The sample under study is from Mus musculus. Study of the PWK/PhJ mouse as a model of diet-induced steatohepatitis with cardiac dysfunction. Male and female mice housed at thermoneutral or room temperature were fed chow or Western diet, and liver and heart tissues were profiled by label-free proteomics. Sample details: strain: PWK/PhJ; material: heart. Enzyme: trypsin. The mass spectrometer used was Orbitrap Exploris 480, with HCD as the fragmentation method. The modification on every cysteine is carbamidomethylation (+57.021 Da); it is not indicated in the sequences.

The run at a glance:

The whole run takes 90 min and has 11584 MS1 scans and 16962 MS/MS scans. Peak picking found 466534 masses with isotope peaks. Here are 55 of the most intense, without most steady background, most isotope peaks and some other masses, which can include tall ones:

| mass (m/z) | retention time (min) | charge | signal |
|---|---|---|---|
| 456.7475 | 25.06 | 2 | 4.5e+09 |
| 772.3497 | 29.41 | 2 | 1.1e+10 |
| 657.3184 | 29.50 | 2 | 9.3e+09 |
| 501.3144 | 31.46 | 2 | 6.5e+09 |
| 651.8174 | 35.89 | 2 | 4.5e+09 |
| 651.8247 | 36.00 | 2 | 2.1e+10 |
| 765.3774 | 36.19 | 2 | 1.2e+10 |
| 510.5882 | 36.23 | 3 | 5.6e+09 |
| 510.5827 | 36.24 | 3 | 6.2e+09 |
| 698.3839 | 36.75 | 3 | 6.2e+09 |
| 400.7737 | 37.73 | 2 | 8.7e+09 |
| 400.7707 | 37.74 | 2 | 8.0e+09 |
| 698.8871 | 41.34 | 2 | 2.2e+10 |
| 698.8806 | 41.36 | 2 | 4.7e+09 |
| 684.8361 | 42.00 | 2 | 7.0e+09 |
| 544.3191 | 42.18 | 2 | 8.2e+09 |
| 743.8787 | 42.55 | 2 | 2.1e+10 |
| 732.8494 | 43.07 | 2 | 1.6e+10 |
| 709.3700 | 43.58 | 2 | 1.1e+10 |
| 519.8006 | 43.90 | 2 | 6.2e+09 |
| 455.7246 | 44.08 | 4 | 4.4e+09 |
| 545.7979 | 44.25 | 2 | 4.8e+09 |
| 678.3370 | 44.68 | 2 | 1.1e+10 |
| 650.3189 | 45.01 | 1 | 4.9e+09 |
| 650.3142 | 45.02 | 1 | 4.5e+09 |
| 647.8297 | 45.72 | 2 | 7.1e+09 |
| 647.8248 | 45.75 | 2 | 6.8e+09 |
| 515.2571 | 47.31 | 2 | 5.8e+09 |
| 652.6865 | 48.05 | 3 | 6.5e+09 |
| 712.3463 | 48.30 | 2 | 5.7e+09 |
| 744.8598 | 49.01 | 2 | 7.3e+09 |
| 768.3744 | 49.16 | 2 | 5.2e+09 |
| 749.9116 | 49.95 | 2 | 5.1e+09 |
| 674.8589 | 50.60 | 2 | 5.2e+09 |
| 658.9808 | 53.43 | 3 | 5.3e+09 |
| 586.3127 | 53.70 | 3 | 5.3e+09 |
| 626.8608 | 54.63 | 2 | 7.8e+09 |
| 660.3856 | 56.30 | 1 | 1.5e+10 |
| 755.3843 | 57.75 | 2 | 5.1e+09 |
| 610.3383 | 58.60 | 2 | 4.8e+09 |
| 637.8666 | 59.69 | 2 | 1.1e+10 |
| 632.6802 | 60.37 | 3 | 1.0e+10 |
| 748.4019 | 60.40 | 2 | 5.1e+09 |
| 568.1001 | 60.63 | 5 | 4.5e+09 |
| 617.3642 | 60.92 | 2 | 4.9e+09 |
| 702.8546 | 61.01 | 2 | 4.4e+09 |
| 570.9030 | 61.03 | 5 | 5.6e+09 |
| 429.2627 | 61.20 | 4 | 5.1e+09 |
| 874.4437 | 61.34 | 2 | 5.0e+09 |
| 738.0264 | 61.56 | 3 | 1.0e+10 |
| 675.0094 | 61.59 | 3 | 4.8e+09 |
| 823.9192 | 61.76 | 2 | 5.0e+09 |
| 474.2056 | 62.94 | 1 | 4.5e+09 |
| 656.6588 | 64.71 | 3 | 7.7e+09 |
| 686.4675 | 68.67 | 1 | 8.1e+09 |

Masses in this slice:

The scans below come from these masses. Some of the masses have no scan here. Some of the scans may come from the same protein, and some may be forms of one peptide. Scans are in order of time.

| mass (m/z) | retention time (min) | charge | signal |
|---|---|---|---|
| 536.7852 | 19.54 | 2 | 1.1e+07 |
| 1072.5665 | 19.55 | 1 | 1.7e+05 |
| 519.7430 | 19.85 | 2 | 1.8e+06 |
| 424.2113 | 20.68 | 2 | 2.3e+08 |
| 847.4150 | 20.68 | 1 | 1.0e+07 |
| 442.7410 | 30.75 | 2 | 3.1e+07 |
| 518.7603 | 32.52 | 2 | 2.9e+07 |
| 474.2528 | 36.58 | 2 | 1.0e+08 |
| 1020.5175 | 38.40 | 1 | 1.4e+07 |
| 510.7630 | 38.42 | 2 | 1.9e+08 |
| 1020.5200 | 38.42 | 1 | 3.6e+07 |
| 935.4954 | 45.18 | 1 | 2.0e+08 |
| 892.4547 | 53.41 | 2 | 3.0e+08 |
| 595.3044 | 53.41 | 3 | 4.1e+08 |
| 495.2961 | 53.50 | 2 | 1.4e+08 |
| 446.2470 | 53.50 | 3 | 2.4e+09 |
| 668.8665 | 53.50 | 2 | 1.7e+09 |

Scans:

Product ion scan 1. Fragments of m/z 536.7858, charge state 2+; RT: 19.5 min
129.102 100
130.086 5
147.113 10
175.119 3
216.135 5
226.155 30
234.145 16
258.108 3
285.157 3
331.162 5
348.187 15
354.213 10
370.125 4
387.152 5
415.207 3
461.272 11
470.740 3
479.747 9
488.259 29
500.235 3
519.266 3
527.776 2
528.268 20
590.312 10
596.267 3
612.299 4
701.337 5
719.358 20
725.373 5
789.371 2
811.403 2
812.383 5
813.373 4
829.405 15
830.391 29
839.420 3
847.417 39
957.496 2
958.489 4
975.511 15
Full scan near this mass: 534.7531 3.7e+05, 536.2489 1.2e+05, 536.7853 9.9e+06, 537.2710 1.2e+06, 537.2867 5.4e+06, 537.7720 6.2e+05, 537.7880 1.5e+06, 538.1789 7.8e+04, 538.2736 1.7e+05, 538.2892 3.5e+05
Peak annotations: 147.113 = y1 +K, 234.145 = y2 +S, 348.187 = y3 +N, 461.272 = y4 +L, 590.312 = y5 +E, 719.358 = y6 +E, 847.417 = y7 +Q, 975.511 = y8 +K, 488.259 = y8^2, 226.155 = b2 +PK, 354.213 = b3 +Q, 612.299 = b5 +EE, 839.420 = b7 +LN, 129.102 = y1-H2O, 130.086 = y1-NH3, 216.135 = y2-H2O, 331.162 = y3-NH3, 829.405 = y7-H2O, 830.391 = y7-NH3, 415.207 = y7-H2O^2, 957.496 = y8-H2O, 958.489 = y8-NH3, 479.747 = y8-NH3^2, 527.776 = precursor-H2O^2, 528.268 = precursor-NH3^2, 258.108 = internal QE, 387.152 = internal QEE, 500.235 = internal QEEL
Suggested sequence: PKQEELNSK (confidence 0.99)
From: Myosin light chain 3 (Myl3, P09542)

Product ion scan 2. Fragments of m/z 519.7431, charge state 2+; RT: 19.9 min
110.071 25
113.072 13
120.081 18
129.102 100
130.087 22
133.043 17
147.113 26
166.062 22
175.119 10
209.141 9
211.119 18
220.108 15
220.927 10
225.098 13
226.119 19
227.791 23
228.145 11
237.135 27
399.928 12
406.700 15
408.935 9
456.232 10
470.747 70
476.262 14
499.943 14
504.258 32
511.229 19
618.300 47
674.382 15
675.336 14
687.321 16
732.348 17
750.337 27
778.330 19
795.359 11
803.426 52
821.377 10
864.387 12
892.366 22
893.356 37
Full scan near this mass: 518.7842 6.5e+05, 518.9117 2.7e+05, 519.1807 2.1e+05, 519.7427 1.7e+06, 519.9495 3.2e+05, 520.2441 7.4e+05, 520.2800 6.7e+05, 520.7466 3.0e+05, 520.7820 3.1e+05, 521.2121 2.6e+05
Peak annotations: 147.113 = y1 +K, 228.145 = b2 +AR, 504.258 = b4 +FE, 618.300 = b5 +N, 778.330 = b6 +C, 892.366 = b7 +N, 129.102 = y1-H2O, 130.087 = y1-NH3, 211.119 = b2-NH3, 476.262 = a4, 750.337 = a6, 511.229 = precursor-NH3^2, 120.081 = F immonium, 133.043 = C(cam) immonium
Suggested sequence: ARFENCNK (confidence 0.98)
From: Beta-taxilin (Txlnb, Q8VBT1)

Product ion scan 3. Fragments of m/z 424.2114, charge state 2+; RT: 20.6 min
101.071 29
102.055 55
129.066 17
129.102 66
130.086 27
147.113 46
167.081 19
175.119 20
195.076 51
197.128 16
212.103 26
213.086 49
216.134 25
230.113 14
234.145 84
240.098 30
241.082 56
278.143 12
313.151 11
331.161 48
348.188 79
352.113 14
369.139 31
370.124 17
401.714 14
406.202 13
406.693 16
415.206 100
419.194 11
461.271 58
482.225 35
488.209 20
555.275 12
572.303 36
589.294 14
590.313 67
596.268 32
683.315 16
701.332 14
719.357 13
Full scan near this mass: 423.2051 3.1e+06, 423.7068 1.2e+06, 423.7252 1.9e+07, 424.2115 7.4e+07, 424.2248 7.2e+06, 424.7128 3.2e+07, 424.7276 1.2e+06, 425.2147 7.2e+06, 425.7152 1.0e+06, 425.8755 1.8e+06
Compared with scan 1, this peptide measures about 225.15 Da lighter. Recurring here: that scan's y1, y2, y3, y4, y5 and y6.
Peak annotations: 147.113 = y1 +K, 234.145 = y2 +S, 348.188 = y3 +N, 461.271 = y4 +L, 590.313 = y5 +E, 719.357 = y6 +E, 129.102 = y1-H2O, 130.086 = y1-NH3, 216.134 = y2-H2O, 331.161 = y3-NH3, 572.303 = y5-H2O, 240.098 = b2-H2O, 241.082 = b2-NH3, 369.139 = b3-H2O, 370.124 = b3-NH3, 482.225 = b4-H2O, 596.268 = b5-H2O, 101.071 = a1, 230.113 = a2, 415.206 = precursor-H2O^2, 102.055 = E immonium
Suggested sequence: QEELNSK (confidence 0.99)
From: Myosin light chain 3 (Myl3, P09542)

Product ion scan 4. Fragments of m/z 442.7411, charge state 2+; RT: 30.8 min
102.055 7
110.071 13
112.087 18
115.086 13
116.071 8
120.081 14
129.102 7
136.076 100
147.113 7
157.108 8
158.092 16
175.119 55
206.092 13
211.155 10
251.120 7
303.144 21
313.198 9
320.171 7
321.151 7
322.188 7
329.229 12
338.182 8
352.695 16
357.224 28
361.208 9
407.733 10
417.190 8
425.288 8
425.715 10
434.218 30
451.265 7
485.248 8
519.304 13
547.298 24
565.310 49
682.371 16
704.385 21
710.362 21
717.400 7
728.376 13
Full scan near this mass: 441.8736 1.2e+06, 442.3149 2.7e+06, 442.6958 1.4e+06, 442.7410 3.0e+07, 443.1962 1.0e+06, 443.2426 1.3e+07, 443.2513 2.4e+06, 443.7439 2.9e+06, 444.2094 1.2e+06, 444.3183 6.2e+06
Peak annotations: 175.119 = y1 +R, 338.182 = y2 +Y, 485.248 = y3 +F, 728.376 = y6 +VGS, 313.198 = b3 +RVG, 547.298 = b5 +SF, 710.362 = b6 +Y, 157.108 = y1-H2O, 158.092 = y1-NH3, 320.171 = y2-H2O, 519.304 = a5, 682.371 = a6, 112.087 = R-NH3 immonium, 120.081 = F immonium, 136.076 = Y immonium
Suggested sequence: RVGSFYR (confidence 0.99)
From: Cyclin-dependent kinase-like 5 (Cdkl5, Q3UTQ8)

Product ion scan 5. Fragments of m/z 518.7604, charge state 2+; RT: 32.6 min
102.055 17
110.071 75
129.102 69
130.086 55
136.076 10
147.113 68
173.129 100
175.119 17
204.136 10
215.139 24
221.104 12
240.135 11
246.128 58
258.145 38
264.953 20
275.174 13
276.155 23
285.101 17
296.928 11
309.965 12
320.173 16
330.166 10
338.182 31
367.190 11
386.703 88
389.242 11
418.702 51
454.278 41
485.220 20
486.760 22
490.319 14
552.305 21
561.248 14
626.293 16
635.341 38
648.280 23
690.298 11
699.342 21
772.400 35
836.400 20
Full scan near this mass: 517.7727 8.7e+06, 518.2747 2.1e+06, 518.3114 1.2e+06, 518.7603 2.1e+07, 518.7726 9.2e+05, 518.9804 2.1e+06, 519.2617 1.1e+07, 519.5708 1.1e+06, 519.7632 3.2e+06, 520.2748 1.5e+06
Peak annotations: 147.113 = y1 +K, 276.155 = y2 +E, 389.242 = y3 +L, 552.305 = y4 +Y, 699.342 = y5 +M(ox), 836.400 = y6 +H, 418.702 = y6^2, 338.182 = b3 +SLH, 485.220 = b4 +M(ox), 648.280 = b5 +Y, 129.102 = y1-H2O, 130.086 = y1-NH3, 258.145 = y2-H2O, 635.341 = y5-CH4SO, 772.400 = y6-CH4SO, 386.703 = y6-CH4SO^2, 320.173 = b3-H2O, 173.129 = a2, 486.760 = precursor-CH4SO^2, 285.101 = internal HM(ox), 561.248 = internal LHM(ox)Y, 102.055 = E immonium, 110.071 = H immonium, 136.076 = Y immonium
Suggested sequence: SLHM(ox)YLEK (confidence 0.99)
From: Enoyl-CoA delta isomerase 1, mitochondrial (Eci1, P42125)

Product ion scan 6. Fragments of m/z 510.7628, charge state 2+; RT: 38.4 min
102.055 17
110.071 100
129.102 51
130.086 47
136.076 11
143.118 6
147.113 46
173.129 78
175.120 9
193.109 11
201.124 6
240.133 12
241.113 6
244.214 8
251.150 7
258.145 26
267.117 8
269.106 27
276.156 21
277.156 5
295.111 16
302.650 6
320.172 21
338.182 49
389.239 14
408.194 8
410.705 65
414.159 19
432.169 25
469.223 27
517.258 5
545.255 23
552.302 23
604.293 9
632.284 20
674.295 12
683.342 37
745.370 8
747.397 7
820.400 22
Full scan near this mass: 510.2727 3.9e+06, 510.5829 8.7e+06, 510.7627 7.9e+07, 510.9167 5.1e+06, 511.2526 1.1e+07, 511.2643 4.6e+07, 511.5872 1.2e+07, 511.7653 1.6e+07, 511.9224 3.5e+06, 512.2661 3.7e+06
Against scan 5, the neutral mass is about 16.00 Da lighter. Recurring here: that scan's b3, y1, y2, y3 and y4. Shifted by that mass, divided by the ion's charge: that scan's b4 to 469.223, b5 to 632.284, y5 to 683.342, y6 to 820.400, y6^2 to 410.705.
Peak annotations: 147.113 = y1 +K, 276.156 = y2 +E, 389.239 = y3 +L, 552.302 = y4 +Y, 683.342 = y5 +M, 820.400 = y6 +H, 410.705 = y6^2, 201.124 = b2 +SL, 338.182 = b3 +H, 469.223 = b4 +M, 632.284 = b5 +Y, 745.370 = b6 +L, 129.102 = y1-H2O, 130.086 = y1-NH3, 258.145 = y2-H2O, 320.172 = b3-H2O, 173.129 = a2, 604.293 = a5, 241.113 = internal HM-CO, 251.150 = internal LH, 267.117 = internal MY-CO, 269.106 = internal HM, 277.156 = internal YL, 295.111 = internal MY, 408.194 = internal MYL, 432.169 = internal HMY, 545.255 = internal LHMY, 102.055 = E immonium, 110.071 = H immonium, 136.076 = Y immonium
Suggested sequence: SLHMYLEK (confidence 0.99)
From: Enoyl-CoA delta isomerase 1, mitochondrial (Eci1, P42125)

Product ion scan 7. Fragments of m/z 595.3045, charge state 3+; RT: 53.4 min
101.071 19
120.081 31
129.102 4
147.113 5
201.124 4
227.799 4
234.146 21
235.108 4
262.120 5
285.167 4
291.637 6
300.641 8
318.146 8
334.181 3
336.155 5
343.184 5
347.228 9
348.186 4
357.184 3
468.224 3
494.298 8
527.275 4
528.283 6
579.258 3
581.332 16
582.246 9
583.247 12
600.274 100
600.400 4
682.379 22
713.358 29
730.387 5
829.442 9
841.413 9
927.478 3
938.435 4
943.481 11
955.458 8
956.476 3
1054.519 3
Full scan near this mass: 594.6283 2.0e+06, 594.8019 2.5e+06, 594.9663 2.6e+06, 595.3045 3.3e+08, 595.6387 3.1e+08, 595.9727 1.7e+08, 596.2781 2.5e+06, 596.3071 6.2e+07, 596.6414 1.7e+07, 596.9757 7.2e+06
Peak annotations: 147.113 = y1 +K, 234.146 = y2 +S, 347.228 = y3 +I, 494.298 = y4 +F, 581.332 = y5 +S, 682.379 = y6 +T, 829.442 = y7 +F, 943.481 = y8 +N, 285.167 = b2 +QR, 600.274 = b5 +EAD, 300.641 = b5^2, 713.358 = b6 +I, 357.184 = b6^2, 841.413 = b7 +Q, 955.458 = b8 +N, 129.102 = y1-H2O, 1054.519 = y9-NH3, 527.275 = y9-H2O^2, 468.224 = b4-NH3, 583.247 = b5-NH3, 291.637 = b5-H2O^2, 938.435 = b8-NH3, 101.071 = a1, 201.124 = internal IS, 235.108 = internal SF, 262.120 = internal NF, 318.146 = internal FTS-H2O, 336.155 = internal FTS, 120.081 = F immonium
Suggested sequence: QREADIQNFTSFISK (confidence 0.99)
From: Enoyl-CoA delta isomerase 1, mitochondrial (Eci1, P42125)

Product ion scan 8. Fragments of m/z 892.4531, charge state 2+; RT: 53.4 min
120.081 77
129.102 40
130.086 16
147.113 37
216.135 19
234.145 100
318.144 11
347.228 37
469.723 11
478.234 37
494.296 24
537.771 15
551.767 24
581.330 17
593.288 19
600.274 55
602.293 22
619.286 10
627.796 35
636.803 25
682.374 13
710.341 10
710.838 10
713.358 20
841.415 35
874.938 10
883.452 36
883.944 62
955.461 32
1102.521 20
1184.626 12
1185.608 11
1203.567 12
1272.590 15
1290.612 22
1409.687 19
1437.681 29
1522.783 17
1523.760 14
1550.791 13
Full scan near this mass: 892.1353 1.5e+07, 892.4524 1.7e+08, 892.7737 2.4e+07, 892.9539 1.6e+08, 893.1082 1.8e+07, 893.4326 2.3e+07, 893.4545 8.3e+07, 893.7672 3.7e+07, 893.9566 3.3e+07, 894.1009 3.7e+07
Same neutral mass as scan 7, at another charge and at about the same time. The peaks in common include that scan's b7, b8, y1, y2, y3, y4, y5 and y6.
Peak annotations: 147.113 = y1 +K, 234.145 = y2 +S, 347.228 = y3 +I, 494.296 = y4 +F, 581.330 = y5 +S, 682.374 = y6 +T, 1184.626 = y10, 600.274 = b5, 713.358 = b6 +I, 841.415 = b7 +Q, 955.461 = b8 +N, 478.234 = b8^2, 1102.521 = b9 +F, 551.767 = b9^2, 1203.567 = b10 +T, 602.293 = b10^2, 1290.612 = b11 +S, 1437.681 = b12 +F, 129.102 = y1-H2O, 130.086 = y1-NH3, 216.135 = y2-H2O, 469.723 = b8-NH3^2, 593.288 = b10-H2O^2, 1272.590 = b11-H2O, 636.803 = b11-H2O^2, 710.341 = b12-H2O^2, 1409.687 = a12, 883.452 = precursor-H2O^2, 883.944 = precursor-NH3^2, 120.081 = F immonium, 710.838 = b12-H2O^2 isotope
Suggested sequence: QREADIQNFTSFISK (confidence 0.99)
From: Enoyl-CoA delta isomerase 1, mitochondrial (Eci1, P42125)

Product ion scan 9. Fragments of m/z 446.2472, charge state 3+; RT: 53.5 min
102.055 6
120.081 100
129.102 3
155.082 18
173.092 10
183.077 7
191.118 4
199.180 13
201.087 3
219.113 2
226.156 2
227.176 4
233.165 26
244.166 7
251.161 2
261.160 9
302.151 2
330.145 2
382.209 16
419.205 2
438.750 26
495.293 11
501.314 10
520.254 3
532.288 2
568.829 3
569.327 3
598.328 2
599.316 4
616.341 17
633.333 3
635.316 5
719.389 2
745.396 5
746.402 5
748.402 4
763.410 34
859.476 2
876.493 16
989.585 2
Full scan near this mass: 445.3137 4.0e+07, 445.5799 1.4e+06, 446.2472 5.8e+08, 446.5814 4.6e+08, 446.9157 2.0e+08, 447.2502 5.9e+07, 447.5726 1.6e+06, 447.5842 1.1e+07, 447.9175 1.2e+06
Peak annotations: 244.166 = y2 +PK, 501.314 = y4 +RT, 251.161 = y4^2, 616.341 = y5 +D, 763.410 = y6 +F, 382.209 = y6^2, 876.493 = y7 +L, 438.750 = y7^2, 989.585 = y8 +L, 495.293 = y8^2, 568.829 = y9^2 +F, 201.087 = b2 +EA, 129.102 = y1-H2O, 226.156 = y2-H2O, 598.328 = y5-H2O, 599.316 = y5-NH3, 745.396 = y6-H2O, 183.077 = b2-H2O, 330.145 = b3-H2O, 102.055 = a1, 173.092 = a2, 191.118 = internal AF-CO, 199.180 = internal LL-CO, 219.113 = internal AF, 227.176 = internal LL, 233.165 = internal FL-CO, 261.160 = internal FL, 419.205 = internal FDR, 520.254 = internal FDRT, 532.288 = internal LFDR, 120.081 = F immonium, 569.327 = y9^2 isotope
Suggested sequence: EAFLLFDRTPK (confidence 0.99)
From: Myosin light chain 3 (Myl3, P09542)

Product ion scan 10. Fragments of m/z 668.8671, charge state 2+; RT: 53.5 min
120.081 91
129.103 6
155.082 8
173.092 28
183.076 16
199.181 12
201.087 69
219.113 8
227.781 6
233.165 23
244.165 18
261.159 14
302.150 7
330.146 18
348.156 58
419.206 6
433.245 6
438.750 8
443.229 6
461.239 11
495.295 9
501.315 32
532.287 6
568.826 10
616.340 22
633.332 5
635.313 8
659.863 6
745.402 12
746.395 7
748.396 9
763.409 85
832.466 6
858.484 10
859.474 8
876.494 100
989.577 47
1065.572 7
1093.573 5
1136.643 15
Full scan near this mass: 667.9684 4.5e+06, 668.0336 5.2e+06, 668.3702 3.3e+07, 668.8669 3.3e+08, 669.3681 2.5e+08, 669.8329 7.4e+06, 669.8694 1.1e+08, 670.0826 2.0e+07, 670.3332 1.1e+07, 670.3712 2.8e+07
Same neutral mass as scan 9, at another charge and at about the same time. Recurring here: that scan's y4, y5, y6, y7, y7^2, y8, y8^2 and y9^2.
Peak annotations: 244.165 = y2 +PK, 501.315 = y4 +RT, 616.340 = y5 +D, 763.409 = y6 +F, 876.494 = y7 +L, 438.750 = y7^2, 989.577 = y8 +L, 495.295 = y8^2, 1136.643 = y9 +F, 568.826 = y9^2, 201.087 = b2 +EA, 348.156 = b3 +F, 461.239 = b4 +L, 1093.573 = b9, 129.103 = y1-H2O, 745.402 = y6-H2O, 858.484 = y7-H2O, 859.474 = y7-NH3, 183.076 = b2-H2O, 330.146 = b3-H2O, 443.229 = b4-H2O, 173.092 = a2, 433.245 = a4, 1065.572 = a9, 659.863 = precursor-H2O^2, 219.113 = internal AF, 233.165 = internal FL-CO, 261.159 = internal FL, 419.206 = internal FDR, 532.287 = internal LFDR, 120.081 = F immonium
Suggested sequence: EAFLLFDRTPK (confidence 0.99)
From: Myosin light chain 3 (Myl3, P09542)

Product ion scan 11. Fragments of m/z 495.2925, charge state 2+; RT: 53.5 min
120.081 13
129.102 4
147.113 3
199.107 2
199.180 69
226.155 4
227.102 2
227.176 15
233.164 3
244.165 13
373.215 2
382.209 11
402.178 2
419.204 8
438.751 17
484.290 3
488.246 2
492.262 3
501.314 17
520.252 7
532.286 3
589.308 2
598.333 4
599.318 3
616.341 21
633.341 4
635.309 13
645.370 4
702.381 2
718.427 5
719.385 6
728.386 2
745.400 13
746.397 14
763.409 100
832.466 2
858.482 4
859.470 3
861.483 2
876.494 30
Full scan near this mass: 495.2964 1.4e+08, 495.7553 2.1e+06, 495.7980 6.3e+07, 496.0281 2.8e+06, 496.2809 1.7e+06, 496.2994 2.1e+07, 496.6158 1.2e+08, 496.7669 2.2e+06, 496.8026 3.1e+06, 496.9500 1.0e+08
Compared with scan 10, this peptide measures about 347.15 Da lighter. The two peak together, so the shorter may have broken off the longer in the ion source. Shared peaks include that scan's y2, y4, y5, y6, y7 and y7^2.
Peak annotations: 147.113 = y1 +K, 244.165 = y2 +P, 501.314 = y4 +RT, 616.341 = y5 +D, 763.409 = y6 +F, 382.209 = y6^2, 876.494 = y7 +L, 438.751 = y7^2, 227.176 = b2 +LL, 645.370 = b5 +FDR, 129.102 = y1-H2O, 226.155 = y2-H2O, 484.290 = y4-NH3, 598.333 = y5-H2O, 599.318 = y5-NH3, 745.400 = y6-H2O, 858.482 = y7-H2O, 859.470 = y7-NH3, 199.180 = a2, 199.107 = internal TP, 419.204 = internal FDR, 520.252 = internal FDRT, 532.286 = internal LFDR, 120.081 = F immonium
Suggested sequence: LLFDRTPK (confidence 0.99)
From: Myosin light chain 3 (Myl3, P09542)

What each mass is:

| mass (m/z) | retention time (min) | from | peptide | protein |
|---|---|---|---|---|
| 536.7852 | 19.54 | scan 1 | PKQEELNSK | Myl3 |
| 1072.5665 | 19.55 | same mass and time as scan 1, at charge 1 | PKQEELNSK | Myl3 |
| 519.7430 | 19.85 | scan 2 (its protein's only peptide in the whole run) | ARFENCNK | Txlnb (rests on one peptide) |
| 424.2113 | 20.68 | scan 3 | QEELNSK | Myl3 |
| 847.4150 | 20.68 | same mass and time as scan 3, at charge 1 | QEELNSK | Myl3 |
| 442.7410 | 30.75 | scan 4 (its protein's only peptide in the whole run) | RVGSFYR | Cdkl5 (rests on one peptide) |
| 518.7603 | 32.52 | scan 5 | SLHM(ox)YLEK | Eci1 |
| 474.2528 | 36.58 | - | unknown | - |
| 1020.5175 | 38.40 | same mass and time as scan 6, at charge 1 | SLHMYLEK | Eci1 |
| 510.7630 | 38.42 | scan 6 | SLHMYLEK | Eci1 |
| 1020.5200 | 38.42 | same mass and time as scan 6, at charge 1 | SLHMYLEK | Eci1 |
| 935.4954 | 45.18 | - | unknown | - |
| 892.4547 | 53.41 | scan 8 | QREADIQNFTSFISK | Eci1 |
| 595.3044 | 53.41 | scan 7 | QREADIQNFTSFISK | Eci1 |
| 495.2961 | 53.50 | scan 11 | LLFDRTPK | Myl3 |
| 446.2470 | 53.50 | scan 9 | EAFLLFDRTPK | Myl3 |
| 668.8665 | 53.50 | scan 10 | EAFLLFDRTPK | Myl3 |

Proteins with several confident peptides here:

- Scans 1, 3, 9, 10 and 11: 4 peptides of Myosin light chain 3 (Myl3, P09542). These scans cover residues 65-75 and 108-116 of its 204 residues.
- Scans 5, 6, 7 and 8: 2 peptides of Enoyl-CoA delta isomerase 1, mitochondrial (Eci1, P42125). These scans cover residues 256-270 and 276-283 of its 289 residues.